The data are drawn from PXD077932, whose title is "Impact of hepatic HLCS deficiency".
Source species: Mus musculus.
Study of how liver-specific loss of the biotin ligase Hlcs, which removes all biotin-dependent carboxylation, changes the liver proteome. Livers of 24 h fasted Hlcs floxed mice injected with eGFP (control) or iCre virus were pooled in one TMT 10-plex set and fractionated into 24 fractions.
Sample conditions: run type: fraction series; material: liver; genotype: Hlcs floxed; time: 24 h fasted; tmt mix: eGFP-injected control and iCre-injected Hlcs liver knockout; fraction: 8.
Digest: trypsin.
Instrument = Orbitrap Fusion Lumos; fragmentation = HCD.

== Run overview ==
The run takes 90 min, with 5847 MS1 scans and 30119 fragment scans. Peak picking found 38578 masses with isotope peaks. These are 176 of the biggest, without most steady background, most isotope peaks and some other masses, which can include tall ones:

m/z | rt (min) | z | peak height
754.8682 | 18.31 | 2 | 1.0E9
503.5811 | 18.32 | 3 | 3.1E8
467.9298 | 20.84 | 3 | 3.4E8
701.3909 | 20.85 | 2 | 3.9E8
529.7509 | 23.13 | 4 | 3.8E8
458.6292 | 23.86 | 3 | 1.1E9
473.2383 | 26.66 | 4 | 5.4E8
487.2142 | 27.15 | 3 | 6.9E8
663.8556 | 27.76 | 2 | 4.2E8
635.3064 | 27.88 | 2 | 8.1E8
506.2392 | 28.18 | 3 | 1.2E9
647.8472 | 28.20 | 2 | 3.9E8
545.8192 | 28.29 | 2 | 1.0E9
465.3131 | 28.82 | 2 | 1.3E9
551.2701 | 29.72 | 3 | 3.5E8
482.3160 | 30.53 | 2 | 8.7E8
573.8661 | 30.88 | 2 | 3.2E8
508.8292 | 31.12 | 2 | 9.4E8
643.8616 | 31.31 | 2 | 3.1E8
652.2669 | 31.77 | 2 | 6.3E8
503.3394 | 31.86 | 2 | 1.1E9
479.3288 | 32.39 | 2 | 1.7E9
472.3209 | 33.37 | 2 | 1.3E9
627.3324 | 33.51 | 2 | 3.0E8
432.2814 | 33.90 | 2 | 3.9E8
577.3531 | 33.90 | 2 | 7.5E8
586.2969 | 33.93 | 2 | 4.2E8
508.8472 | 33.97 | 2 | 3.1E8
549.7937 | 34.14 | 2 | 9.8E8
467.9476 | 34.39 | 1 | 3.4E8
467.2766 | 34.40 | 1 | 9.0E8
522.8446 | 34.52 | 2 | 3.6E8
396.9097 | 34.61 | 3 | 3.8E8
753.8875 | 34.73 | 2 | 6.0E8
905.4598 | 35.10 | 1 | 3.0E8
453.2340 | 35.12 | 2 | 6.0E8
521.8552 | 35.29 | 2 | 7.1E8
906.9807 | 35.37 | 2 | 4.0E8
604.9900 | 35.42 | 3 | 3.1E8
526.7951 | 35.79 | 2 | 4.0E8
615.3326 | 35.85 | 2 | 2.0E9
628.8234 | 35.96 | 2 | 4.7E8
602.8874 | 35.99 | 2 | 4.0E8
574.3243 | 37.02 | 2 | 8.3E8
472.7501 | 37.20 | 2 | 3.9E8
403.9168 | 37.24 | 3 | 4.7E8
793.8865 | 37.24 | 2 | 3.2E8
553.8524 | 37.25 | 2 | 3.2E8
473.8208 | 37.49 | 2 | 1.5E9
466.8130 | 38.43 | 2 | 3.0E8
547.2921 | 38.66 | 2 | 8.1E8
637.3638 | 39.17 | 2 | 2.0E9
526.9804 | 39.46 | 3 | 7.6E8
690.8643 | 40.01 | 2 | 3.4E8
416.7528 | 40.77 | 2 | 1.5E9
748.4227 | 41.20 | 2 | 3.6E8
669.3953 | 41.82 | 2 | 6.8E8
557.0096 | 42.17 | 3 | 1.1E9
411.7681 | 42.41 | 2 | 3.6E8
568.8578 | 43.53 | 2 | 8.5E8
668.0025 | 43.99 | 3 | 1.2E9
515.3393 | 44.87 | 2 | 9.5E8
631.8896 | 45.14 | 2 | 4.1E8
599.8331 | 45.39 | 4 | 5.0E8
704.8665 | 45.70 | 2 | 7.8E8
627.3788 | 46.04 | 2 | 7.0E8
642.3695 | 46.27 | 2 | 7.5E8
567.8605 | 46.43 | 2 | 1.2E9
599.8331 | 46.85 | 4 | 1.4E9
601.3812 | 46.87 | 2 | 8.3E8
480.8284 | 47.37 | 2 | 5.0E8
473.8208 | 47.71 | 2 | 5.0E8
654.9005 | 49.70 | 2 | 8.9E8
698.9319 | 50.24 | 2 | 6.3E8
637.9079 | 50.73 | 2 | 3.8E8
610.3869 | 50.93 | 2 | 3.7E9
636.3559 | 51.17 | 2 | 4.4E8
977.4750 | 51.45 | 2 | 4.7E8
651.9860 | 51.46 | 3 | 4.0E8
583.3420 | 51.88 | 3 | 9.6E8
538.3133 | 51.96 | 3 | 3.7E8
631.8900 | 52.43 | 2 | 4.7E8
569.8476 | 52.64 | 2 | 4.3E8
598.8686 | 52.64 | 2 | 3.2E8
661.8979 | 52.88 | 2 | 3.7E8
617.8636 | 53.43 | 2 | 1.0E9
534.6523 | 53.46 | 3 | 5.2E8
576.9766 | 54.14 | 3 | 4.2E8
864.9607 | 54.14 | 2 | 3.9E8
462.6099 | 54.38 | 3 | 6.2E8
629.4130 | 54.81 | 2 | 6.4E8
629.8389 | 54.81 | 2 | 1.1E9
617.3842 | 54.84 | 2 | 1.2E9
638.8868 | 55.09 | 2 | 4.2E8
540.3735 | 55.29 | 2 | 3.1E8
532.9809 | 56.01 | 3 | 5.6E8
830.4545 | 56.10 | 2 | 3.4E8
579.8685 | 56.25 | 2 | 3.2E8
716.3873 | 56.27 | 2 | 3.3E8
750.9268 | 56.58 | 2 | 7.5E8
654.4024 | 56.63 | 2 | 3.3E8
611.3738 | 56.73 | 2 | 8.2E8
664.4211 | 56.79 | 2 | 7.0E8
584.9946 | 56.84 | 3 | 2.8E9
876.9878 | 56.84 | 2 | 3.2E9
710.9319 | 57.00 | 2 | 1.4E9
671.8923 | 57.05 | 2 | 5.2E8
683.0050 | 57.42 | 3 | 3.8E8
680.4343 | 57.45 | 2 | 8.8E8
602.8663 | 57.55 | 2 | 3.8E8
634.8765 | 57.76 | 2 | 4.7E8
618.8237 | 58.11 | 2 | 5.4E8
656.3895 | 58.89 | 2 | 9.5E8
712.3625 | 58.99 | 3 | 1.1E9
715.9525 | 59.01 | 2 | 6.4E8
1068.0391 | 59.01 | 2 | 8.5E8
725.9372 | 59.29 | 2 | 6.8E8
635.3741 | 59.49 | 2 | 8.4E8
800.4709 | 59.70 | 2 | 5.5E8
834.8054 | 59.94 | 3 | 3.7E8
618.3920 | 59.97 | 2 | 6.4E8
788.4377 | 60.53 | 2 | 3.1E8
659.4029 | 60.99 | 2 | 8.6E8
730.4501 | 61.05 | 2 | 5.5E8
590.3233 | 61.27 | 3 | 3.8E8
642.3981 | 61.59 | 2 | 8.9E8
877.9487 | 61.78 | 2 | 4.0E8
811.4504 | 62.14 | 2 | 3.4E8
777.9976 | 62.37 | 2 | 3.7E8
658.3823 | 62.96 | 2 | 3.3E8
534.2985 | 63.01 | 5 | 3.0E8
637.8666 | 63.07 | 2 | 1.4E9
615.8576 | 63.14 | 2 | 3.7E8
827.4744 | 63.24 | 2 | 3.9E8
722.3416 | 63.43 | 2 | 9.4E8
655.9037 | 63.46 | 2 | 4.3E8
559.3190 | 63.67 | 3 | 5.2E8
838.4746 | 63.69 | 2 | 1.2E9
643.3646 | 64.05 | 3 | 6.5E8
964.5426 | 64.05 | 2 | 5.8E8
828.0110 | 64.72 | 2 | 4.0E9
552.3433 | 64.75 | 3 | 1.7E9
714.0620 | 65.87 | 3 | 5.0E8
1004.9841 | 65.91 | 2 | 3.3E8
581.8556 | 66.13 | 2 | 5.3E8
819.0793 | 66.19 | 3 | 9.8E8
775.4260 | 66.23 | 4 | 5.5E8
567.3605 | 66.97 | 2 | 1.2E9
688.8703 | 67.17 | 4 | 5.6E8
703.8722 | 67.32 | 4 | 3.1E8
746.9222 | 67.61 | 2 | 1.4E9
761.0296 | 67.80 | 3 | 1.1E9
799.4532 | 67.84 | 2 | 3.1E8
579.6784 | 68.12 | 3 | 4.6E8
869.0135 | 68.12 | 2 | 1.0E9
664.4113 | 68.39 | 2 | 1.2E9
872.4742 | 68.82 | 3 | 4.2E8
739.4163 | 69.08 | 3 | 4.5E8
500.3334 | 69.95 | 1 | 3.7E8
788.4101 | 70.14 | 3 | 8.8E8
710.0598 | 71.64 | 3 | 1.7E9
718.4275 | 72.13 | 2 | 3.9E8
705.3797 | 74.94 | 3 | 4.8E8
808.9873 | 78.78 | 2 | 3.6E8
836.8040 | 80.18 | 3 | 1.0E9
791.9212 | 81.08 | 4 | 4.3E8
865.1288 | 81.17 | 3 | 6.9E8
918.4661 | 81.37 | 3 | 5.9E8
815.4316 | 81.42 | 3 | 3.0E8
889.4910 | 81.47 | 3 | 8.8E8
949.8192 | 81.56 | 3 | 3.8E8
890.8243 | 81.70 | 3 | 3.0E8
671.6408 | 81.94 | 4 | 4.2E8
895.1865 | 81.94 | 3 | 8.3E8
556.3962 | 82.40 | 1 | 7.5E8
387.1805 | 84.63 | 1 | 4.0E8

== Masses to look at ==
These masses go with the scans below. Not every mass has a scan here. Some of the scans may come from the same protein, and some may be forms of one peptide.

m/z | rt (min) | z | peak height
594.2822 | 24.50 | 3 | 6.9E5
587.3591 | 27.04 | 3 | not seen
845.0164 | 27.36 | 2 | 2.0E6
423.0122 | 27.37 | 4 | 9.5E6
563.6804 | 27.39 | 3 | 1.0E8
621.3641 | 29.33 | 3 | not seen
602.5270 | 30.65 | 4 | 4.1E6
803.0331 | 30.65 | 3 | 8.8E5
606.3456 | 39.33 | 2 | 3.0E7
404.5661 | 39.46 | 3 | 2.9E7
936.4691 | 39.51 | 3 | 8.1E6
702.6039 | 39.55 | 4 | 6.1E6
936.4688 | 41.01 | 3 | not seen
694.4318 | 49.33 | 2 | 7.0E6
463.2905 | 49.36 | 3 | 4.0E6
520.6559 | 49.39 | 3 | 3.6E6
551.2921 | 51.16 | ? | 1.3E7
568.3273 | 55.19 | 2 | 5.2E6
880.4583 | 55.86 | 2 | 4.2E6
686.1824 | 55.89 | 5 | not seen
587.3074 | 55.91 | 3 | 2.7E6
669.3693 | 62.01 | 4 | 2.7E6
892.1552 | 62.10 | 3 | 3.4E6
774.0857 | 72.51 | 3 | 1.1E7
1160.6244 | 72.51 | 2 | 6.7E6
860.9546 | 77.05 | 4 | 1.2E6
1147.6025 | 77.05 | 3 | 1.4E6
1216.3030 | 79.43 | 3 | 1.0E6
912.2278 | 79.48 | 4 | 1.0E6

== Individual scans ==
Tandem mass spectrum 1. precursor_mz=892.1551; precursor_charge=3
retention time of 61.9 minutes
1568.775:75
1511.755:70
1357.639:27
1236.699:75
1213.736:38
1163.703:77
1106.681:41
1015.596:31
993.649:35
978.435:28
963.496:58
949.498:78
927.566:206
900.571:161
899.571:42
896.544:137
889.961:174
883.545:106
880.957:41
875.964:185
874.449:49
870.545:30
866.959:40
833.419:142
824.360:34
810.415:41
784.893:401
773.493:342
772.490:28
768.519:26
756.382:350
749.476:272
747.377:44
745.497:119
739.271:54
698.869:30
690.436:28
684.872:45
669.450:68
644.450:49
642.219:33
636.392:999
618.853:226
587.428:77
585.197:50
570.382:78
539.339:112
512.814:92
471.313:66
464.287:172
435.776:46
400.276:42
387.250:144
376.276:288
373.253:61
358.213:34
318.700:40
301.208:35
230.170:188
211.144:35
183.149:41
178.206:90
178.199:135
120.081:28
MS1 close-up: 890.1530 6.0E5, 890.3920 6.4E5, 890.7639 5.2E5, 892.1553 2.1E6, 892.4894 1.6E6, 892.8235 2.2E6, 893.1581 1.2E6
Call: [+229.1629]-K[+229.1629]GEPGPPDC[+57.0215]DGPLFLPYK[+229.1629]
ID confidence: firm
What each peak is: {"120.081": "immonium F", "183.149": "int. PL-CO", "211.144": "int. PL", "230.170": "tag ion", "318.700": "y3²⁺", "358.213": "int. PLF", "376.276": "y1", "387.250": "b3²⁺", "435.776": "b4²⁺", "464.287": "b5²⁺", "512.814": "b6²⁺", "539.339": "y2", "585.197": "int. PPDC[+57.0215]D", "587.428": "b1", "618.853": "b8²⁺", "636.392": "y3", "642.219": "int. PPDC[+57.0215]DG", "644.450": "b2", "698.869": "b9²⁺", "745.497": "a3", "747.377": "b10-H2O²⁺", "749.476": "y4", "756.382": "b10²⁺", "773.493": "b3", "784.893": "b11²⁺", "833.419": "b12²⁺", "870.545": "b4", "874.449": "y13²⁺", "880.957": "b13-H2O²⁺", "889.961": "b13²⁺", "896.544": "y5", "899.571": "a5", "927.566": "b5", "963.496": "b14²⁺", "1106.681": "y7", "1163.703": "y8", "1236.699": "b8", "1511.755": "b10", "1568.775": "b11"}

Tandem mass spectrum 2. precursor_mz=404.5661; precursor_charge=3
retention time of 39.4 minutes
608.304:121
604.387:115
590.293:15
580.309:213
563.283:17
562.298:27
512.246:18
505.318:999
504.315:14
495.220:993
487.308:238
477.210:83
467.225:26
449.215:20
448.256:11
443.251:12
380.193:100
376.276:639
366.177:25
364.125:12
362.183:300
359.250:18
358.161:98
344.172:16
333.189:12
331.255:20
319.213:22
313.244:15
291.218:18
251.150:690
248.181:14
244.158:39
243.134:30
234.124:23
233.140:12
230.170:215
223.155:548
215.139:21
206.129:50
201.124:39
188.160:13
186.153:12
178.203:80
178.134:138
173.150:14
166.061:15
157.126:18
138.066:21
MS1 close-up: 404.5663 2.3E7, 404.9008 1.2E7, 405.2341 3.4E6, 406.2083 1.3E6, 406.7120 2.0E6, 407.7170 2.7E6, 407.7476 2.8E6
Call: HLEDIVEK[+229.1629]
ID confidence: firm
What each peak is: {"215.139": "int. LE-CO", "223.155": "a2", "230.170": "tag ion", "233.140": "b2-H2O", "243.134": "int. LE", "244.158": "y2-H2O²⁺", "251.150": "b2", "358.161": "int. LED", "359.250": "y1-NH3", "362.183": "b3-H2O", "376.276": "y1", "380.193": "b3", "467.225": "a4", "477.210": "b4-H2O", "487.308": "y2-H2O", "495.220": "b4", "505.318": "y2", "580.309": "a5", "590.293": "b5-H2O", "604.387": "y3", "608.304": "b5"}

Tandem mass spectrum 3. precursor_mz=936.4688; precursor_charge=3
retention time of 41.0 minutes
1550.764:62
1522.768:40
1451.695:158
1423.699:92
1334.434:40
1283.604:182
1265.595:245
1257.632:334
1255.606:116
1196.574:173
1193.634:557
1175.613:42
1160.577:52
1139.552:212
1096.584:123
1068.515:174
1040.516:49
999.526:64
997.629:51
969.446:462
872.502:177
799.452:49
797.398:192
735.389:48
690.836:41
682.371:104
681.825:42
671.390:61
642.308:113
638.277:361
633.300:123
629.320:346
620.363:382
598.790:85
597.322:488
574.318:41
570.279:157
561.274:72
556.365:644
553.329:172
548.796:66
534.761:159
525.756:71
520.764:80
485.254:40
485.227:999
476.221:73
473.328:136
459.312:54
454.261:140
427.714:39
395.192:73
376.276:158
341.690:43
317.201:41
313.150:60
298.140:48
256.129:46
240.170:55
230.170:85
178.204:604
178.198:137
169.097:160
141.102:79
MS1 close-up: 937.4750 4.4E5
Call: [+229.1629]-SHVEDGDVAGSPAVPPAEQDPM[+15.9949]K[+229.1629]
ID confidence: firm
What each peak is: {"141.102": "int. PA-CO", "169.097": "int. PA", "230.170": "tag ion", "256.129": "int. SPA", "298.140": "int. PAE", "313.150": "int. AGSP", "317.201": "b1", "341.690": "b4²⁺", "376.276": "y1", "395.192": "int. PPAE", "427.714": "b6²⁺", "454.261": "b2", "459.312": "y2-CH4SO", "476.221": "b7-H2O²⁺", "485.227": "b7²⁺", "525.756": "b8-H2O²⁺", "534.761": "b8²⁺", "553.329": "b3", "556.365": "y3-CH4SO", "561.274": "b9-H2O²⁺", "570.279": "b9²⁺", "597.322": "y9-CH4SO²⁺", "598.790": "b10²⁺", "620.363": "y3", "629.320": "y9²⁺", "633.300": "b11-H2O²⁺", "638.277": "int. PPAEQD", "642.308": "b11²⁺", "671.390": "y4-CH4SO", "681.825": "b12-H2O²⁺", "682.371": "b4", "690.836": "b12²⁺", "735.389": "y4", "797.398": "b5", "799.452": "y5-CH4SO", "969.446": "b7", "999.526": "y7-CH4SO", "1040.516": "a8", "1068.515": "b8", "1096.584": "y8-CH4SO", "1139.552": "b9", "1160.577": "y8", "1193.634": "y9-CH4SO", "1196.574": "b10", "1255.606": "a11", "1257.632": "y9", "1265.595": "b11-H2O", "1283.604": "b11", "1423.699": "a13", "1451.695": "b13", "1522.768": "a14", "1550.764": "b14"}

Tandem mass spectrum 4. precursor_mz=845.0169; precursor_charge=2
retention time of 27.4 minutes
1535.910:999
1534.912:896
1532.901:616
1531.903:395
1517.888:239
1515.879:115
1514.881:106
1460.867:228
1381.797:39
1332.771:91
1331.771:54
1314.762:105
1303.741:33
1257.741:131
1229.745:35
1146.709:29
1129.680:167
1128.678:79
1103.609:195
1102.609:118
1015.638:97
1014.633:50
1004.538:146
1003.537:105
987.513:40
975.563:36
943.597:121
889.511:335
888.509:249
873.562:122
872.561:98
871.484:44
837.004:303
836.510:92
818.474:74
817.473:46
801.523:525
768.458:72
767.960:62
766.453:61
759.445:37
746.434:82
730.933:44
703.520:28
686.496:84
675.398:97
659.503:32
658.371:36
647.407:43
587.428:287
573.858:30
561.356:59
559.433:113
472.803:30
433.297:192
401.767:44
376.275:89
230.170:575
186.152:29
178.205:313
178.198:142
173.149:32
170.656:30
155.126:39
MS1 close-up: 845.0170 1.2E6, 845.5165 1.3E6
Call: [+229.1629]-K[+229.1629]VDAAANQGK[+229.1629]
ID confidence: firm
What each peak is: {"230.170": "tag ion", "376.275": "y1", "433.297": "y2", "559.433": "a1", "561.356": "y3", "587.428": "b1", "658.371": "y4-NH3", "675.398": "y4", "686.496": "b2", "746.434": "y5", "801.523": "b3", "817.473": "y6", "836.510": "prec-NH3²⁺", "871.484": "y7-NH3", "872.561": "b4", "888.509": "y7", "943.597": "b5", "1003.537": "y8", "1014.633": "b6", "1102.609": "y9", "1128.678": "b7"}

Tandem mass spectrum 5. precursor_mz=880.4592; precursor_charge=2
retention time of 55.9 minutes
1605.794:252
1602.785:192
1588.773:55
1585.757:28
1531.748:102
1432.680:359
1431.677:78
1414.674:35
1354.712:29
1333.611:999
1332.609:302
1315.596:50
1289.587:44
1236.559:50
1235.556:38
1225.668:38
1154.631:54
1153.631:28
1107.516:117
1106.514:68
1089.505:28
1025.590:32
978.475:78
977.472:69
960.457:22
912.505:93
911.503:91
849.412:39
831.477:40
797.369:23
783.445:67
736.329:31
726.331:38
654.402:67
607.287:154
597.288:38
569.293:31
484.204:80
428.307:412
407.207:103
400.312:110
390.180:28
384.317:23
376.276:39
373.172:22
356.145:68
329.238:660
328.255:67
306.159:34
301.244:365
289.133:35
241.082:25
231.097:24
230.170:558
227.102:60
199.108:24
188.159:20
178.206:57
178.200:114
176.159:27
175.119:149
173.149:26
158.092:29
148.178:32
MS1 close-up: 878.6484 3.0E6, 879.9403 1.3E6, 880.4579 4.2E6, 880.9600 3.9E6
Call: [+229.1629]-VVPEEQLEAETMR
ID confidence: firm
What each peak is: {"158.092": "y1-NH3", "175.119": "y1", "199.108": "int. PE-CO", "227.102": "int. PE", "230.170": "tag ion", "231.097": "int. ET", "289.133": "y2-NH3", "301.244": "a1", "306.159": "y2", "329.238": "b1", "356.145": "int. PEE", "390.180": "y3-NH3", "400.312": "a2", "407.207": "y3", "428.307": "b2", "484.204": "int. PEEQ", "597.288": "int. PEEQL", "607.287": "y5", "654.402": "b4", "726.331": "int. PEEQLE", "736.329": "y6", "783.445": "b5", "849.412": "y7", "911.503": "b6", "912.505": "b6 iso1", "977.472": "y8", "978.475": "y8 iso1", "1106.514": "y9", "1153.631": "b8", "1235.556": "y10", "1236.559": "y10 iso1", "1332.609": "y11", "1431.677": "y12"}

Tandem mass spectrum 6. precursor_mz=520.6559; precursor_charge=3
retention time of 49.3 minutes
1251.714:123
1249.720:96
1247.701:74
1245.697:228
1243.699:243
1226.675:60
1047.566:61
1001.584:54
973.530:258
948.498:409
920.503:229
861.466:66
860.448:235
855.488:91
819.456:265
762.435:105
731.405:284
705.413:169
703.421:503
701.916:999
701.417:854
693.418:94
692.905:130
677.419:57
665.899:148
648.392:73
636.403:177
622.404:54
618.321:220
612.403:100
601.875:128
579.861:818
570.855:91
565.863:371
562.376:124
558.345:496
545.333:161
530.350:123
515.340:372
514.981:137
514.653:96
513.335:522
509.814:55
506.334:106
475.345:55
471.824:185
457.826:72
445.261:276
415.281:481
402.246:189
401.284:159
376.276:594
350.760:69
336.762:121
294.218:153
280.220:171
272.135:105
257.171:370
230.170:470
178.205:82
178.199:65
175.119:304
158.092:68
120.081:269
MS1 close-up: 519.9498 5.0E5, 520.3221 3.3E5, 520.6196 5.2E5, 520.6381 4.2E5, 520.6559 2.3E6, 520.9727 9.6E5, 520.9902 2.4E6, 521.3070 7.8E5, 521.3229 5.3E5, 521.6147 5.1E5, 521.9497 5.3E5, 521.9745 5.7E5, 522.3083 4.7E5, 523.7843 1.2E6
Call: [+229.1629]-K[+229.1629]LTLDINER
ID confidence: fair
What each peak is: {"158.092": "y1-NH3", "175.119": "y1", "230.170": "tag ion", "294.218": "b1²⁺", "350.760": "b2²⁺", "401.284": "b3²⁺", "457.826": "b4²⁺", "506.334": "b5-H2O²⁺", "514.653": "prec-H2O³⁺", "514.981": "prec-NH3³⁺", "515.340": "b5²⁺", "693.418": "b8²⁺", "860.448": "y7", "973.530": "y8"}

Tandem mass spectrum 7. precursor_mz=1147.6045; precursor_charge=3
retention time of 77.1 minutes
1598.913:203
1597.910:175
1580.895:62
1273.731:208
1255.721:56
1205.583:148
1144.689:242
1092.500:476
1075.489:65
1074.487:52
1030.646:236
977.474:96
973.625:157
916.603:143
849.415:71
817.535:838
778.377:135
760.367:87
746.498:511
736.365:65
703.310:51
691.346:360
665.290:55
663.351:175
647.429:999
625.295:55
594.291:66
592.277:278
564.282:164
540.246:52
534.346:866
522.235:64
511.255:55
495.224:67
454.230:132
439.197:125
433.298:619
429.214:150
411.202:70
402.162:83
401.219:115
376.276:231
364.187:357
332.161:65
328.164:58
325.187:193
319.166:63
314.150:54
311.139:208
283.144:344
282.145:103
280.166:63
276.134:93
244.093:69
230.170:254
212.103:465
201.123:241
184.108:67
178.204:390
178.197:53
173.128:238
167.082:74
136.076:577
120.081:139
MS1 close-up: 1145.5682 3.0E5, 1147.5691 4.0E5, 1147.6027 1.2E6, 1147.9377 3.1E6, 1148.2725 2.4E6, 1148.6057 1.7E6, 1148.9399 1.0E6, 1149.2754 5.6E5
Call: SIYFQPPSFYVSAQDLPNIENGGVAVLTGK[+229.1629]
ID confidence: firm
What each peak is: {"120.081": "immonium F", "136.076": "immonium Y", "173.128": "a2", "184.108": "int. PN-CO", "201.123": "b2", "212.103": "int. PN", "230.170": "tag ion", "244.093": "int. QD", "276.134": "int. FQ", "282.145": "int. PPS", "283.144": "int. YF-CO", "311.139": "int. YF", "314.150": "int. PSF-H2O", "325.187": "int. LPN", "328.164": "int. NGGV", "332.161": "int. PSF", "364.187": "b3", "376.276": "y1", "402.162": "int. SAQD", "429.214": "int. PPSF", "433.298": "y2", "439.197": "int. YFQ", "454.230": "int. QDLP", "495.224": "int. PSFY", "511.255": "b4", "534.346": "y3", "592.277": "int. PPSFY", "594.291": "int. PSFYV", "625.295": "int. PNIENG", "647.429": "y4", "691.346": "int. PPSFYV", "736.365": "b6", "746.498": "y5", "817.535": "y6", "916.603": "y7", "973.625": "y8", "1030.646": "y9", "1144.689": "y10", "1255.721": "y11-H2O", "1273.731": "y11", "1580.895": "y14-NH3", "1597.910": "y14", "1598.913": "y14 iso1"}

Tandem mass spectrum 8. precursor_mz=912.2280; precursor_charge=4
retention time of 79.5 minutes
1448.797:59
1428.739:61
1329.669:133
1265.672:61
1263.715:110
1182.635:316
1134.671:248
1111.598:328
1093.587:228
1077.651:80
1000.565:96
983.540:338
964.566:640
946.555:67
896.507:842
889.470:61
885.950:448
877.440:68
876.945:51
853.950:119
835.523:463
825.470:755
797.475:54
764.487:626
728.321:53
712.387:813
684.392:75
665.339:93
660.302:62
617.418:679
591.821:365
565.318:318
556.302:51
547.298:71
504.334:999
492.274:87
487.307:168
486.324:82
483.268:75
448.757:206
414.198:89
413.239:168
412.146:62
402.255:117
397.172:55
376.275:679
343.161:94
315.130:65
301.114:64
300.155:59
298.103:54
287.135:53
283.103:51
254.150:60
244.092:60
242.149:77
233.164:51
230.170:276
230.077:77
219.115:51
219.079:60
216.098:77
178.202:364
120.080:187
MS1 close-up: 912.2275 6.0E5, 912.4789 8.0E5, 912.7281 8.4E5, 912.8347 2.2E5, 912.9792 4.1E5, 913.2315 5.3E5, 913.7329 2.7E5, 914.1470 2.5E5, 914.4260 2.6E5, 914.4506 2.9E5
Call: [+229.1629]-TAYFLASQAM[+15.9949]VDNLALQDGQEGIEAFIQK[+229.1629]
ID confidence: firm
What each peak is: {"120.080": "immonium F", "216.098": "int. SQ", "219.079": "int. AM[+15.9949]", "230.077": "int. DN", "230.170": "tag ion", "242.149": "int. LQ", "244.092": "int. QD", "287.135": "int. ASQ", "300.155": "int. EGI", "301.114": "int. QDG", "315.130": "int. GQE", "343.161": "int. DNL", "376.275": "y1", "402.255": "b2", "414.198": "int. DNLA", "486.324": "y2-H2O", "487.307": "y2-NH3", "504.334": "y2", "565.318": "b3", "617.418": "y3", "684.392": "a4", "712.387": "b4", "764.487": "y4", "797.475": "a5", "825.470": "b5", "835.523": "y5", "896.507": "b6", "946.555": "y6-H2O", "964.566": "y6", "983.540": "b7", "1077.651": "y7", "1093.587": "b8-H2O", "1111.598": "b8", "1134.671": "y8", "1182.635": "b9", "1263.715": "y9", "1265.672": "b10-CH4SO", "1329.669": "b10", "1428.739": "b11", "1448.797": "y11"}

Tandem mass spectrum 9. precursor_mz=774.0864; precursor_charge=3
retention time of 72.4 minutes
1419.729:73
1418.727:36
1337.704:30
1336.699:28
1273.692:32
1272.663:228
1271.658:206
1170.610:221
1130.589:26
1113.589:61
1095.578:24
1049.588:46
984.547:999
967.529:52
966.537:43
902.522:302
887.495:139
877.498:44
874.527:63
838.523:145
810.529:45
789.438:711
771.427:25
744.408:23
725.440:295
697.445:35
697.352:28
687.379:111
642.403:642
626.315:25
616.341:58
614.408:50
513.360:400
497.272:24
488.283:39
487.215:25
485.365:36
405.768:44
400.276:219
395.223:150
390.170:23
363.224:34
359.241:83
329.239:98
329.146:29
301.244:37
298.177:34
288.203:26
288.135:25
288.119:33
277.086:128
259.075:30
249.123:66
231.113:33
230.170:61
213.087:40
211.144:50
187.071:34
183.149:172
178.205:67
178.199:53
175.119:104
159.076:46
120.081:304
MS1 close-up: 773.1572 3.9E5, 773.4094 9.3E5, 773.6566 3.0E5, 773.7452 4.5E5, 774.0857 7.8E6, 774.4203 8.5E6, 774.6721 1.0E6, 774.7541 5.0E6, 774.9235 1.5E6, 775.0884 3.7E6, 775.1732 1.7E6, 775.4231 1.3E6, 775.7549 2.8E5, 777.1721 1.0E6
Call: [+229.1629]-VALEM[+15.9949]LFTGEPISAQEALR
ID confidence: firm
What each peak is: {"120.081": "immonium F", "159.076": "int. TG", "175.119": "y1", "183.149": "int. PI-CO", "187.071": "int. GE", "211.144": "int. PI", "230.170": "tag ion", "231.113": "int. FT-H2O", "249.123": "int. FT", "259.075": "int. EM[+15.9949]-H2O", "277.086": "int. EM[+15.9949]", "288.119": "int. TGE", "288.203": "y2", "298.177": "int. PIS", "301.244": "a1", "329.146": "int. AQE", "329.239": "b1", "359.241": "y3", "390.170": "int. LEM[+15.9949]", "400.276": "b2", "485.365": "a3", "488.283": "y4", "497.272": "int. PISAQ", "513.360": "b3", "614.408": "a4", "616.341": "y5", "626.315": "int. PISAQE", "642.403": "b4", "687.379": "y6", "725.440": "b5-CH4SO", "771.427": "b5-H2O", "789.438": "b5", "838.523": "b6-CH4SO", "874.527": "a6", "887.495": "y8", "902.522": "b6", "966.537": "y9-H2O", "967.529": "y9-NH3", "984.547": "y9", "1049.588": "b7", "1095.578": "y10-H2O", "1113.589": "y10", "1170.610": "y11", "1271.658": "y12", "1272.663": "y12 iso1", "1336.699": "b10", "1337.704": "b10 iso1", "1418.727": "y13"}

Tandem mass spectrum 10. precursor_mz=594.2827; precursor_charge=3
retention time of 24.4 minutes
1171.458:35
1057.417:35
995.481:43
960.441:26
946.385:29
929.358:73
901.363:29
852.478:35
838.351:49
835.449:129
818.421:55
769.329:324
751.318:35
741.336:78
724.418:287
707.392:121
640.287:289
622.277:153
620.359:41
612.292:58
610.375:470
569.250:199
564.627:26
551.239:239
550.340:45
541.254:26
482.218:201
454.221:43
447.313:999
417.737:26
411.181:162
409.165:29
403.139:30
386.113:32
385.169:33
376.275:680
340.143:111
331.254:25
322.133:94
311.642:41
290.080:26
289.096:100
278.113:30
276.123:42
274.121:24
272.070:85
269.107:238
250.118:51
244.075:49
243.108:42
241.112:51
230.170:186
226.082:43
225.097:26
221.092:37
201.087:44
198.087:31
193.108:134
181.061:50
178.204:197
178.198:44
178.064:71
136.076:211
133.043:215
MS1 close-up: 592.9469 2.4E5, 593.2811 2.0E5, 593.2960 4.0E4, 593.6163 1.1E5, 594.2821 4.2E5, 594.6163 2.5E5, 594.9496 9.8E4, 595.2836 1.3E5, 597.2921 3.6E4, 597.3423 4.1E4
Call: HMAAASAEC[+57.0215]QNYAK[+229.1629]
ID confidence: firm
What each peak is: {"133.043": "immonium C(cam)", "136.076": "immonium Y", "201.087": "int. AE", "230.170": "tag ion", "241.112": "a2", "243.108": "int. QN", "250.118": "int. NY-CO", "269.107": "b2", "272.070": "int. EC[+57.0215]-H2O", "274.121": "int. MAA", "276.123": "b6-H2O²⁺", "278.113": "int. NY", "289.096": "int. C[+57.0215]Q", "290.080": "int. EC[+57.0215]", "311.642": "b7-H2O²⁺", "322.133": "b3-H2O", "340.143": "b3", "376.275": "y1", "385.169": "b8²⁺", "403.139": "int. C[+57.0215]QN", "411.181": "b4", "447.313": "y2", "454.221": "a5", "482.218": "b5", "541.254": "a6", "551.239": "b6-H2O", "569.250": "b6", "610.375": "y3", "612.292": "a7", "622.277": "b7-H2O", "640.287": "b7", "707.392": "y4-NH3", "724.418": "y4", "741.336": "a8", "751.318": "b8-H2O", "769.329": "b8", "835.449": "y5-NH3", "852.478": "y5", "901.363": "a9", "929.358": "b9", "995.481": "y6-NH3", "1057.417": "b10", "1171.458": "b11"}

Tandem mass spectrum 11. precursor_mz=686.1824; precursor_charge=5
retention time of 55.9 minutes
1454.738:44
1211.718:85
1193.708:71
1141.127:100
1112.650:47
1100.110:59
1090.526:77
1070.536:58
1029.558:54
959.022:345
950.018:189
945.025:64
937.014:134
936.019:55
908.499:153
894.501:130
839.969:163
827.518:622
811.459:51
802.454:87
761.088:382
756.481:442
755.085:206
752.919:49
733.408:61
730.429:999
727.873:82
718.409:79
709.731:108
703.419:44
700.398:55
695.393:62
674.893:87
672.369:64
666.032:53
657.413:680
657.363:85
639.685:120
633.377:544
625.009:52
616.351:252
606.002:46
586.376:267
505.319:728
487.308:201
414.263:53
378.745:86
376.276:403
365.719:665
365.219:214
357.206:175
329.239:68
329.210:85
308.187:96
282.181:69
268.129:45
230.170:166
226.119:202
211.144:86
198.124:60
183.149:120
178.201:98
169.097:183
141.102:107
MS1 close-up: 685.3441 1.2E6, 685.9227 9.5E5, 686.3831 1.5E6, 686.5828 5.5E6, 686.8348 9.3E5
Call: [+229.1629]-VSAVAVAPTSVHSSVGHTPIATVPAMPQEK[+229.1629]
ID confidence: firm
What each peak is: {"141.102": "int. AP-CO", "169.097": "int. AP", "183.149": "int. PI-CO", "198.124": "int. PQ-CO", "211.144": "int. PI", "226.119": "int. PQ", "230.170": "tag ion", "282.181": "int. PIA", "308.187": "y3-H2O²⁺", "329.239": "b1", "357.206": "y4-NH3²⁺", "365.719": "y4²⁺", "376.276": "y1", "487.308": "b3", "505.319": "y2", "586.376": "b4", "606.002": "b17³⁺", "616.351": "y3-NH3", "633.377": "y3", "639.685": "b18³⁺", "657.413": "b5", "674.893": "b12²⁺", "709.731": "b20³⁺", "718.409": "b13²⁺", "730.429": "y4", "733.408": "b21³⁺", "752.919": "b14-H2O²⁺", "756.481": "b6", "802.454": "b15-H2O²⁺", "811.459": "b15²⁺", "827.518": "b7", "839.969": "b16²⁺", "908.499": "b17²⁺", "950.018": "b18-H2O²⁺", "959.022": "b18²⁺", "1029.558": "y7", "1112.650": "b10", "1141.127": "b22-H2O²⁺", "1193.708": "b11-H2O", "1211.718": "b11"}

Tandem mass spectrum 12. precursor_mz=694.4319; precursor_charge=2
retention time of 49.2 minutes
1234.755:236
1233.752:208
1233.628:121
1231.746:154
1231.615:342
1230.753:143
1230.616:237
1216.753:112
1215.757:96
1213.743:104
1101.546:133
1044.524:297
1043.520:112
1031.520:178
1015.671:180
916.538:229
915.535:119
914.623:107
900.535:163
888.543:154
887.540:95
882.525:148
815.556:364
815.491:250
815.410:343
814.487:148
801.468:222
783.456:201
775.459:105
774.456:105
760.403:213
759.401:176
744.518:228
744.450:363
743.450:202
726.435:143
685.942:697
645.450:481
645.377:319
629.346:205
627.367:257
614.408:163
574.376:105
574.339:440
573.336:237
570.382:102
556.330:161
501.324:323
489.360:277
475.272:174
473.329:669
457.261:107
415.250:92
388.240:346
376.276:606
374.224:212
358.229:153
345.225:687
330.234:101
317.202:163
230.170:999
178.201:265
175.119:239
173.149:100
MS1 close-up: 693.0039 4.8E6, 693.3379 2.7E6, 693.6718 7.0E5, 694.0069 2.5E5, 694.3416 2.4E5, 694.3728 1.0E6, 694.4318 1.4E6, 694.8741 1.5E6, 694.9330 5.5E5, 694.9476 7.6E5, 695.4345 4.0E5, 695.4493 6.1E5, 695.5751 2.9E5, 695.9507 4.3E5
Call: [+229.1629]-SAILEATPK[+229.1629]
ID confidence: firm
What each peak is: {"230.170": "tag ion", "317.202": "b1", "376.276": "y1", "388.240": "b2", "473.329": "y2", "501.324": "b3", "574.376": "y3", "614.408": "b4", "743.450": "b5", "774.456": "y5", "775.459": "y5 iso1", "814.487": "b6", "887.540": "y6", "915.535": "b7"}

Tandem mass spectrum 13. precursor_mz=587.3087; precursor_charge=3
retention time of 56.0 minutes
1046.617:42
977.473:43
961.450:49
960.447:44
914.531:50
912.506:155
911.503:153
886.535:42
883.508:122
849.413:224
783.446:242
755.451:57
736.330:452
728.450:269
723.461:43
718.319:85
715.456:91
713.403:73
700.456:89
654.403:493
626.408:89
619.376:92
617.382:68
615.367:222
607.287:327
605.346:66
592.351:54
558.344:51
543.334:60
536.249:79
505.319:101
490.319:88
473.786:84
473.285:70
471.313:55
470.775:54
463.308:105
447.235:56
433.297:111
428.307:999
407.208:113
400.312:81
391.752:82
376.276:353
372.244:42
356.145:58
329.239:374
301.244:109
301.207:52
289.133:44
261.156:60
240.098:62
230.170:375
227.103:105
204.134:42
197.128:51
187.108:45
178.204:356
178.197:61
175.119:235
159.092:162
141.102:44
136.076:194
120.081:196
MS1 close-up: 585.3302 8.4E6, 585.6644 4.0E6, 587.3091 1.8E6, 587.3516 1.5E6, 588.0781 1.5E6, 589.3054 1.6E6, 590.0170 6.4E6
Same neutral mass as scan 5, at another charge and at about the same time. Recurring here: that scan's b5, b6, y1, y3, y5, y6, y7 and y8.
Call: [+229.1629]-VVPEEQLEAETMR
ID confidence: firm
What each peak is: {"175.119": "y1", "197.128": "int. VP", "227.103": "int. PE", "230.170": "tag ion", "289.133": "y2-NH3", "301.244": "a1", "329.239": "b1", "356.145": "int. PEE", "400.312": "a2", "407.208": "y3", "428.307": "b2", "536.249": "y4", "607.287": "y5", "626.408": "a4", "654.403": "b4", "718.319": "y6-H2O", "736.330": "y6", "755.451": "a5", "783.446": "b5", "849.413": "y7", "883.508": "a6", "911.503": "b6", "912.506": "b6 iso1", "960.447": "y8-NH3", "961.450": "y8-NH3 iso1", "977.473": "y8"}

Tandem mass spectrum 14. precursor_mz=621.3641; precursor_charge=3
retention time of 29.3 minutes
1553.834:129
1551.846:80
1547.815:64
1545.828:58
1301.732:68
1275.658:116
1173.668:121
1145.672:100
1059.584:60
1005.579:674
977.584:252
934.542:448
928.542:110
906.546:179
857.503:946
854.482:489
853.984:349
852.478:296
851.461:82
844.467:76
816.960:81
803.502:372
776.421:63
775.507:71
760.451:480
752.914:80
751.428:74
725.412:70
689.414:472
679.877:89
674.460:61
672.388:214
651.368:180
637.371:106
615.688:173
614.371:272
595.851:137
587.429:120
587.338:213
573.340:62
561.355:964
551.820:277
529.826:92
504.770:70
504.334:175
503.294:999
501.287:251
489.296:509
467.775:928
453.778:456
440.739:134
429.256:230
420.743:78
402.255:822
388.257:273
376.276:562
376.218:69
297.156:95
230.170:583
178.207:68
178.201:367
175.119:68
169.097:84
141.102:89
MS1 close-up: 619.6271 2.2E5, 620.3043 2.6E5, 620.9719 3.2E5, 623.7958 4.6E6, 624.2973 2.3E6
Call: [+229.1629]-K[+229.1629]SEMAPAQGQK[+229.1629]
ID confidence: firm
What each peak is: {"141.102": "int. AP-CO", "169.097": "int. AP", "230.170": "tag ion", "297.156": "int. PAQ", "376.276": "y1", "402.255": "b3²⁺", "420.743": "y6-NH3²⁺", "429.256": "y6²⁺", "467.775": "b4²⁺", "503.294": "b5²⁺", "504.334": "y2", "551.820": "b6²⁺", "561.355": "y3", "587.338": "b7²⁺", "587.429": "b1", "615.688": "prec-NH3³⁺", "651.368": "b8²⁺", "672.388": "y4-NH3", "674.460": "b2", "679.877": "b9²⁺", "689.414": "y4", "760.451": "y5", "775.507": "a3", "803.502": "b3", "857.503": "y6", "906.546": "a4", "928.542": "y7", "934.542": "b4", "977.584": "a5", "1005.579": "b5", "1059.584": "y8", "1145.672": "a7", "1173.668": "b7", "1275.658": "y10", "1301.732": "b8"}

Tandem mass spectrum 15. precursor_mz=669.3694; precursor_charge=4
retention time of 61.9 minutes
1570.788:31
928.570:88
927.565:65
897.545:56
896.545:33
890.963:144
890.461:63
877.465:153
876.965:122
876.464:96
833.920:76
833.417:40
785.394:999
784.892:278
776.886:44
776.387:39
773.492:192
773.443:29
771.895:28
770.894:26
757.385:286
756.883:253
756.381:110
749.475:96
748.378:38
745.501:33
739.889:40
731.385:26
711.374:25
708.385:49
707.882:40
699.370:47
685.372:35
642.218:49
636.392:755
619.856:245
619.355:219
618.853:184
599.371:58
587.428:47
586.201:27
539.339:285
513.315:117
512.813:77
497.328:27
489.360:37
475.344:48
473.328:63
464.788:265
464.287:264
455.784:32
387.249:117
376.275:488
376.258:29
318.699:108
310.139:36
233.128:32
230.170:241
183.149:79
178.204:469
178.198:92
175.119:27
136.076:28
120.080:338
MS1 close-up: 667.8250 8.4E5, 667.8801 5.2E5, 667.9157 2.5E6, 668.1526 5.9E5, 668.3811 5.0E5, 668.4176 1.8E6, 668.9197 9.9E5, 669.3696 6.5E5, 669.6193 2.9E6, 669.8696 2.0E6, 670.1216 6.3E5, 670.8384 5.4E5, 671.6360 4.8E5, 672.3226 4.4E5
The same neutral mass as scan 1, at another charge and at about the same time. The peaks in common include that scan's b11²⁺, b12²⁺, y1, y2, y3, y3²⁺, y4 and y5.
Call: [+229.1629]-K[+229.1629]GEPGPPDC[+57.0215]DGPLFLPYK[+229.1629]
ID confidence: firm
What each peak is: {"120.080": "immonium F", "136.076": "immonium Y", "230.170": "tag ion", "310.139": "int. PPD", "318.699": "y3²⁺", "376.275": "y1", "387.249": "b3²⁺", "464.287": "b5²⁺", "464.788": "b5²⁺ iso1", "512.813": "b6²⁺", "539.339": "y2", "587.428": "b1", "618.853": "b8²⁺", "619.355": "b8²⁺ iso1", "619.856": "b8²⁺ iso2", "636.392": "y3", "642.218": "int. PPDC[+57.0215]DG", "711.374": "y10-NH3²⁺", "745.501": "a3", "749.475": "y4", "756.381": "b10²⁺", "773.492": "b3", "784.892": "b11²⁺", "833.417": "b12²⁺", "833.920": "b12²⁺ iso1", "896.545": "y5", "927.565": "b5"}

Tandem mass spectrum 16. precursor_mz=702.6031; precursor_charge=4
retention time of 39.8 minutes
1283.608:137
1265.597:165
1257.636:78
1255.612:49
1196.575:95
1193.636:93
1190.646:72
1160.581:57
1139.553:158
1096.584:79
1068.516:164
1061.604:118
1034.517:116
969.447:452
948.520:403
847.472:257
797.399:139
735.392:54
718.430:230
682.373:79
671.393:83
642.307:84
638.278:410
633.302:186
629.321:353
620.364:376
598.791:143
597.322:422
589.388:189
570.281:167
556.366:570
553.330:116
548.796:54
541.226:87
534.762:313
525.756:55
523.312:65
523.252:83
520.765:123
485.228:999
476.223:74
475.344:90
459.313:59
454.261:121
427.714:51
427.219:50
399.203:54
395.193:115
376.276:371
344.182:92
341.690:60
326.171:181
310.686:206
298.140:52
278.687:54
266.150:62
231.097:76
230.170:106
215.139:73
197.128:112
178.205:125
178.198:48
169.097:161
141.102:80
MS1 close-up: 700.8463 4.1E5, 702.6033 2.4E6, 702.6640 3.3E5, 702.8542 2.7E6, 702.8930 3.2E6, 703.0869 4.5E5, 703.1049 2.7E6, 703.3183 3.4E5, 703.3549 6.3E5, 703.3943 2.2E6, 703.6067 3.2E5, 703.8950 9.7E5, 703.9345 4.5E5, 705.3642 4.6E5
Same neutral mass as scan 3, in a different charge state. Recurring here: scan 3's b11, b11²⁺, y1, y3, y4, y8, y9 and y9²⁺.
Call: [+229.1629]-SHVEDGDVAGSPAVPPAEQDPM[+15.9949]K[+229.1629]
ID confidence: firm
What each peak is: {"141.102": "int. PA-CO", "169.097": "int. PA", "197.128": "int. VP", "230.170": "tag ion", "266.150": "int. PPA", "278.687": "y3-CH4SO²⁺", "298.140": "int. PAE", "310.686": "y3²⁺", "341.690": "b4²⁺", "376.276": "y1", "395.193": "int. PPAE", "399.203": "b5²⁺", "427.714": "b6²⁺", "454.261": "b2", "459.313": "y2-CH4SO", "476.223": "b7-H2O²⁺", "485.228": "b7²⁺", "523.252": "int. PPAEQ", "523.312": "y2", "525.756": "b8-H2O²⁺", "534.762": "b8²⁺", "541.226": "int. PAEQD", "553.330": "b3", "556.366": "y3-CH4SO", "570.281": "b9²⁺", "597.322": "y9-CH4SO²⁺", "598.791": "b10²⁺", "620.364": "y3", "629.321": "y9²⁺", "633.302": "b11-H2O²⁺", "638.278": "int. PPAEQD", "642.307": "b11²⁺", "671.393": "y4-CH4SO", "682.373": "b4", "735.392": "y4", "797.399": "b5", "969.447": "b7", "1068.516": "b8", "1096.584": "y8-CH4SO", "1139.553": "b9", "1160.581": "y8", "1193.636": "y9-CH4SO", "1196.575": "b10", "1255.612": "a11", "1257.636": "y9", "1265.597": "b11-H2O", "1283.608": "b11"}

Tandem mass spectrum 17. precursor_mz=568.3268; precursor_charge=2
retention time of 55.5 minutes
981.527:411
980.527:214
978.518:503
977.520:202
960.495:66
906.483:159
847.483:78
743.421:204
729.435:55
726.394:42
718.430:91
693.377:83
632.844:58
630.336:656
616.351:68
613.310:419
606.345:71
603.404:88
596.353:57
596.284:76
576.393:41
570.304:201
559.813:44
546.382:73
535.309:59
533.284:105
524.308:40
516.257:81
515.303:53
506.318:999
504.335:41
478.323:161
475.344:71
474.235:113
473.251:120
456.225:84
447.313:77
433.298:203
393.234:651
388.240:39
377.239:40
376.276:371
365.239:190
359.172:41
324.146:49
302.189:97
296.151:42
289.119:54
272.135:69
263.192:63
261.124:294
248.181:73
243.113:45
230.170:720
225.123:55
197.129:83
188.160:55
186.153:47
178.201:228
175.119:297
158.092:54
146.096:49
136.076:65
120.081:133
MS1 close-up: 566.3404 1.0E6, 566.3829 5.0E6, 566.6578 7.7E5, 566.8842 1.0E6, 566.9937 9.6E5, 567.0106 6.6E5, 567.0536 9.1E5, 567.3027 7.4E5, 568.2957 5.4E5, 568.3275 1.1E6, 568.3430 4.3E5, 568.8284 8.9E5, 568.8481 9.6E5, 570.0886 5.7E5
Call: [+229.1629]-YIPPFNR
ID confidence: firm
What each peak is: {"120.081": "immonium F", "136.076": "immonium Y", "158.092": "y1-NH3", "175.119": "y1", "230.170": "tag ion", "272.135": "y2-NH3", "359.172": "int. PFN", "365.239": "a1", "393.234": "b1", "456.225": "int. PPFN", "478.323": "a2", "506.318": "b2", "516.257": "y4-NH3", "533.284": "y4", "559.813": "prec-NH3²⁺", "613.310": "y5-NH3", "630.336": "y5", "726.394": "y6-NH3", "743.421": "y6"}

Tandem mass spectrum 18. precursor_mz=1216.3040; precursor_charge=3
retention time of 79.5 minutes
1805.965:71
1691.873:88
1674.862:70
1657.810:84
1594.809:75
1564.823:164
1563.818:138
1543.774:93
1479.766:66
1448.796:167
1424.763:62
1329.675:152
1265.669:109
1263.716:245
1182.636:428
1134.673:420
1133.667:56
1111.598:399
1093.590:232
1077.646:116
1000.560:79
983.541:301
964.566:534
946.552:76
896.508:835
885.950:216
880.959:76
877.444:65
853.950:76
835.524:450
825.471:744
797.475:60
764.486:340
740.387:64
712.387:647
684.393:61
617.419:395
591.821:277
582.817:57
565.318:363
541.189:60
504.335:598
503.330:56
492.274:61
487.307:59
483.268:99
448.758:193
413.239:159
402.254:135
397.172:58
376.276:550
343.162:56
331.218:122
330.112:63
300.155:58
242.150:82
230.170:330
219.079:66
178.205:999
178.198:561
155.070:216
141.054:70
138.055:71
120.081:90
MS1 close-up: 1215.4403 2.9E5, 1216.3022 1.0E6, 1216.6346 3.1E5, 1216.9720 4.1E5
Call: [+229.1629]-TAYFLASQAM[+15.9949]VDNLALQDGQEGIEAFIQK[+229.1629] via the M+1 peak
ID confidence: firm
What each peak is: {"120.081": "immonium F", "219.079": "int. AM[+15.9949]", "230.170": "tag ion", "242.150": "int. LQ", "300.155": "int. EGI", "331.218": "b1", "343.162": "int. DNL", "376.276": "y1", "402.254": "b2", "487.307": "y2-NH3", "504.335": "y2", "565.318": "b3", "617.419": "y3", "684.393": "a4", "712.387": "b4", "764.486": "y4", "797.475": "a5", "825.471": "b5", "835.524": "y5", "896.508": "b6", "946.552": "y6-H2O", "964.566": "y6", "983.541": "b7", "1077.646": "y7", "1093.590": "b8-H2O", "1111.598": "b8", "1134.673": "y8", "1182.636": "b9", "1263.716": "y9", "1265.669": "b10-CH4SO", "1329.675": "b10", "1448.796": "y11", "1479.766": "b12-CH4SO", "1543.774": "b12", "1563.818": "y12", "1564.823": "y12 iso1", "1657.810": "b13", "1674.862": "y13-NH3", "1691.873": "y13"}

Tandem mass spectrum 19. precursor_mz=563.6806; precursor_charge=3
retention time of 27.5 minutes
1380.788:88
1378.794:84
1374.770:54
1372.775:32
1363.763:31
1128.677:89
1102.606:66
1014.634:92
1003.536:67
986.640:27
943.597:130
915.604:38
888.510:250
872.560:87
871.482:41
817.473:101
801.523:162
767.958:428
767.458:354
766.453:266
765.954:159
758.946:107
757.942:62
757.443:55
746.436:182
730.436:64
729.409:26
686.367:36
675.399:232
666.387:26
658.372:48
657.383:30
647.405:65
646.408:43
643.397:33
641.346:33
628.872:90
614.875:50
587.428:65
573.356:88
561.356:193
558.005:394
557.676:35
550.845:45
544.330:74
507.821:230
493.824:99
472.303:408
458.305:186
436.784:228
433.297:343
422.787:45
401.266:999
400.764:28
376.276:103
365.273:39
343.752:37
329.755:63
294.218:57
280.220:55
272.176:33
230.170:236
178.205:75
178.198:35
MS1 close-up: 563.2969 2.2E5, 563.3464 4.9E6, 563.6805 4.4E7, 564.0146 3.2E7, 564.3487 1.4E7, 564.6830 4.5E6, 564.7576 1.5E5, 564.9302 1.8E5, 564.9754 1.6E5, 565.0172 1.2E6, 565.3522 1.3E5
Same neutral mass as scan 4, in a different charge state and at about the same time. The peaks in common include that scan's y2, y3, y4, y5, y6, y7, y8 and y9.
Call: [+229.1629]-K[+229.1629]VDAAANQGK[+229.1629]
ID confidence: firm
What each peak is: {"230.170": "tag ion", "294.218": "b1²⁺", "343.752": "b2²⁺", "376.276": "y1", "401.266": "b3²⁺", "433.297": "y2", "436.784": "b4²⁺", "472.303": "b5²⁺", "507.821": "b6²⁺", "544.330": "y3-NH3", "557.676": "prec-H2O³⁺", "558.005": "prec-NH3³⁺", "561.356": "y3", "587.428": "b1", "628.872": "b8²⁺", "657.383": "b9²⁺", "658.372": "y4-NH3", "675.399": "y4", "729.409": "y5-NH3", "746.436": "y5", "801.523": "b3", "817.473": "y6", "871.482": "y7-NH3", "872.560": "b4", "888.510": "y7", "915.604": "a5", "943.597": "b5", "986.640": "a6", "1003.536": "y8", "1014.634": "b6", "1102.606": "y9", "1128.677": "b7"}

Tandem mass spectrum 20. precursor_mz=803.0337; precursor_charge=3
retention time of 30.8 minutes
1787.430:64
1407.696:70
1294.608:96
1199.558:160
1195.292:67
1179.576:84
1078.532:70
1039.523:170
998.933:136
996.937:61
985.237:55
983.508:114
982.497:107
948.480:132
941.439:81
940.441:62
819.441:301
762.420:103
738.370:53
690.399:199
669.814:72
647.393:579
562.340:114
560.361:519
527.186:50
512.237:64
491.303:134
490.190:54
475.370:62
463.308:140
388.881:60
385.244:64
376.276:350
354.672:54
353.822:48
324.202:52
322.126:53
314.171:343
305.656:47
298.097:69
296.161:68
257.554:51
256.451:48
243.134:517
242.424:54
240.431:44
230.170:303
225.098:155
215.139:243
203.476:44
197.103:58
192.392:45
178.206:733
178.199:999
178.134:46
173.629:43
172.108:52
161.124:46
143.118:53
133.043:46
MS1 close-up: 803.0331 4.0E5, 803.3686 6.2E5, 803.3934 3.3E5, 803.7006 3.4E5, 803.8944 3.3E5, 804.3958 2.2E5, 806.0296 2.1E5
Call: LEAVSHTSDMHC[+57.0215]GYGDSPSK[+229.1629]
ID confidence: firm
What each peak is: {"133.043": "immonium C(cam)", "197.103": "int. SH-CO", "215.139": "a2", "225.098": "int. SH", "230.170": "tag ion", "243.134": "b2", "296.161": "b3-H2O", "298.097": "int. HC[+57.0215]", "314.171": "b3", "324.202": "y4²⁺", "376.276": "y1", "463.308": "y2", "560.361": "y3", "647.393": "y4", "762.420": "y5", "819.441": "y6", "940.441": "b9", "982.497": "y7", "983.508": "y7 iso1", "1039.523": "y8", "1199.558": "y9"}

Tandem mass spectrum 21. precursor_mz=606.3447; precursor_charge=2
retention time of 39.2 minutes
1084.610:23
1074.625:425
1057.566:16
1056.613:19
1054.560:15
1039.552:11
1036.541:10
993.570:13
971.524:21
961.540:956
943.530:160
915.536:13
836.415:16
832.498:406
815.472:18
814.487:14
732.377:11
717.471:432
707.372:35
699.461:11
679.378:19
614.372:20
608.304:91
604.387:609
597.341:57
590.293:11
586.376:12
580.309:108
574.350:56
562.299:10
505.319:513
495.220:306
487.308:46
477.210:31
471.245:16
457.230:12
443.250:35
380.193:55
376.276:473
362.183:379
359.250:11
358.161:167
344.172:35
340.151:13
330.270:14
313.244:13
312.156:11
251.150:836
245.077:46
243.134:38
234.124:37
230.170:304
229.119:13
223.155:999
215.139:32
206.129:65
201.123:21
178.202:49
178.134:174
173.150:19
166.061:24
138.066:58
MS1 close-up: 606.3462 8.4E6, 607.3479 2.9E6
The same neutral mass as scan 2, at another charge and at about the same time. The peaks in common include that scan's b2, b3, b4, b5, y1, y2 and y3.
Call: HLEDIVEK[+229.1629]
ID confidence: firm
What each peak is: {"201.123": "int. DI-CO", "215.139": "int. LE-CO", "223.155": "a2", "229.119": "int. DI", "230.170": "tag ion", "243.134": "int. LE", "245.077": "int. ED", "251.150": "b2", "340.151": "int. LED-H2O", "358.161": "int. LED", "359.250": "y1-NH3", "362.183": "b3-H2O", "376.276": "y1", "380.193": "b3", "457.230": "int. EDIV", "471.245": "int. LEDI", "477.210": "b4-H2O", "487.308": "y2-H2O", "495.220": "b4", "505.319": "y2", "580.309": "a5", "586.376": "y3-H2O", "590.293": "b5-H2O", "597.341": "prec-H2O²⁺", "604.387": "y3", "608.304": "b5", "679.378": "a6", "699.461": "y4-H2O", "707.372": "b6", "717.471": "y4", "814.487": "y5-H2O", "815.472": "y5-NH3", "832.498": "y5", "836.415": "b7", "943.530": "y6-H2O", "961.540": "y6", "1056.613": "y7-H2O", "1074.625": "y7"}

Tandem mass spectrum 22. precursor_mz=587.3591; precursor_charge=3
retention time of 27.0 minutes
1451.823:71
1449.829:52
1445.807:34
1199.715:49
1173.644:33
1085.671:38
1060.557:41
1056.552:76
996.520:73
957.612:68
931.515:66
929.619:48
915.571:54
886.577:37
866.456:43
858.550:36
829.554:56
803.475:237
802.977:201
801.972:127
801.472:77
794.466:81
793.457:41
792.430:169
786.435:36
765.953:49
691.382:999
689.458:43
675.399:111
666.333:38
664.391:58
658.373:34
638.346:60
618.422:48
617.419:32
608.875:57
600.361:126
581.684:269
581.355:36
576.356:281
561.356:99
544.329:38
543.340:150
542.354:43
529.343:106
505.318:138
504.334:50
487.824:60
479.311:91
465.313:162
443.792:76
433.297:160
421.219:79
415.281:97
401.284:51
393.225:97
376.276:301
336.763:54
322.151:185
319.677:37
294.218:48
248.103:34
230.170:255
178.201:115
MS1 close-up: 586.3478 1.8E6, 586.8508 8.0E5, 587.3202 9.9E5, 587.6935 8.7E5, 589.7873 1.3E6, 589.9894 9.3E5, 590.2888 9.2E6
Call: [+229.1629]-K[+229.1629]IEGAQNQGK[+229.1629]
ID confidence: firm
What each peak is: {"230.170": "tag ion", "294.218": "b1²⁺", "376.276": "y1", "415.281": "b3²⁺", "433.297": "y2", "443.792": "b4²⁺", "479.311": "b5²⁺", "543.340": "b6²⁺", "544.329": "y3-NH3", "561.356": "y3", "581.355": "prec-H2O³⁺", "581.684": "prec-NH3³⁺", "600.361": "b7²⁺", "658.373": "y4-NH3", "664.391": "b8²⁺", "675.399": "y4", "786.435": "y5-NH3", "829.554": "b3", "886.577": "b4", "929.619": "a5", "931.515": "y7", "957.612": "b5", "1060.557": "y8", "1085.671": "b6", "1173.644": "y9", "1199.715": "b7"}

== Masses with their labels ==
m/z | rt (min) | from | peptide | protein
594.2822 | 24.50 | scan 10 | HMAAASAEC[+57.0215]QNYAK[+229.1629] | Rrbp1
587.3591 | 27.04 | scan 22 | [+229.1629]-K[+229.1629]IEGAQNQGK[+229.1629] | Rrbp1
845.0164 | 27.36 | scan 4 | [+229.1629]-K[+229.1629]VDAAANQGK[+229.1629] | Rrbp1
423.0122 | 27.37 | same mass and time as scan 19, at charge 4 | [+229.1629]-K[+229.1629]VDAAANQGK[+229.1629] | Rrbp1
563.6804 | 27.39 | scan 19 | [+229.1629]-K[+229.1629]VDAAANQGK[+229.1629] | Rrbp1
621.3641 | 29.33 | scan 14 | [+229.1629]-K[+229.1629]SEMAPAQGQK[+229.1629] | Rrbp1
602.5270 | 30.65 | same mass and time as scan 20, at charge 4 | LEAVSHTSDMHC[+57.0215]GYGDSPSK[+229.1629] | Cap1
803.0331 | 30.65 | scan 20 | LEAVSHTSDMHC[+57.0215]GYGDSPSK[+229.1629] | Cap1
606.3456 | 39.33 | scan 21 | HLEDIVEK[+229.1629] | Rrbp1
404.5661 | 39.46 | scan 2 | HLEDIVEK[+229.1629] | Rrbp1
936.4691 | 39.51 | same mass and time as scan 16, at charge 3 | [+229.1629]-SHVEDGDVAGSPAVPPAEQDPM[+15.9949]K[+229.1629] | Rrbp1
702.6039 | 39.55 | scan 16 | [+229.1629]-SHVEDGDVAGSPAVPPAEQDPM[+15.9949]K[+229.1629] | Rrbp1
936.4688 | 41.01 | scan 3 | [+229.1629]-SHVEDGDVAGSPAVPPAEQDPM[+15.9949]K[+229.1629] | Rrbp1
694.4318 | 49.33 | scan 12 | [+229.1629]-SAILEATPK[+229.1629] | Rrbp1
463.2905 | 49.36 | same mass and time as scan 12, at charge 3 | [+229.1629]-SAILEATPK[+229.1629] | Rrbp1
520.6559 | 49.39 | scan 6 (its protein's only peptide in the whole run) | [+229.1629]-K[+229.1629]LTLDINER (uncertain) | Upf2, if the peptide is right (rests on one peptide)
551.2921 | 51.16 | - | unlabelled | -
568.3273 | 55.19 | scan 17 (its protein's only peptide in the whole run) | [+229.1629]-YIPPFNR | Hsd3b2 (or a close relative) (rests on one peptide)
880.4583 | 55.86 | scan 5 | [+229.1629]-VVPEEQLEAETMR | Echdc3
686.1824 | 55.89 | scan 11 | [+229.1629]-VSAVAVAPTSVHSSVGHTPIATVPAMPQEK[+229.1629] | Rrbp1
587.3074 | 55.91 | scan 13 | [+229.1629]-VVPEEQLEAETMR | Echdc3
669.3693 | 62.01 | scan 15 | [+229.1629]-K[+229.1629]GEPGPPDC[+57.0215]DGPLFLPYK[+229.1629] | Rrbp1
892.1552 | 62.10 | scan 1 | [+229.1629]-K[+229.1629]GEPGPPDC[+57.0215]DGPLFLPYK[+229.1629] | Rrbp1
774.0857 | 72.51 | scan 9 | [+229.1629]-VALEM[+15.9949]LFTGEPISAQEALR | Echdc3
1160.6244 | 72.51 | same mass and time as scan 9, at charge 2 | [+229.1629]-VALEM[+15.9949]LFTGEPISAQEALR | Echdc3
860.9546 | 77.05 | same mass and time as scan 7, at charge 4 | SIYFQPPSFYVSAQDLPNIENGGVAVLTGK[+229.1629] | Aifm1
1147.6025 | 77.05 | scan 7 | SIYFQPPSFYVSAQDLPNIENGGVAVLTGK[+229.1629] | Aifm1
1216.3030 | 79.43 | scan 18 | [+229.1629]-TAYFLASQAM[+15.9949]VDNLALQDGQEGIEAFIQK[+229.1629] via the M+1 peak | Echdc3
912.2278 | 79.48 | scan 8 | [+229.1629]-TAYFLASQAM[+15.9949]VDNLALQDGQEGIEAFIQK[+229.1629] | Echdc3

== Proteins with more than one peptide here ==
- Scans 1, 2, 3, 4, 10, 11, 12, 14, 15, 16, 19, 21 and 22: 9 peptides of Ribosome-binding protein 1 (Rrbp1, Q99PL5). These scans cover residues 102-131, 167-175, 431-440, 792-812, 837-854, 1375-1382, 1407-1420 and 1462-1484 of its 1605 residues.
- Scans 5, 8, 9, 13 and 18: 3 peptides of Enoyl-CoA hydratase domain-containing protein 3, mitochondrial (Echdc3, Q9D7J9). These scans cover residues 198-216, 223-235 and 265-293 of its 300 residues.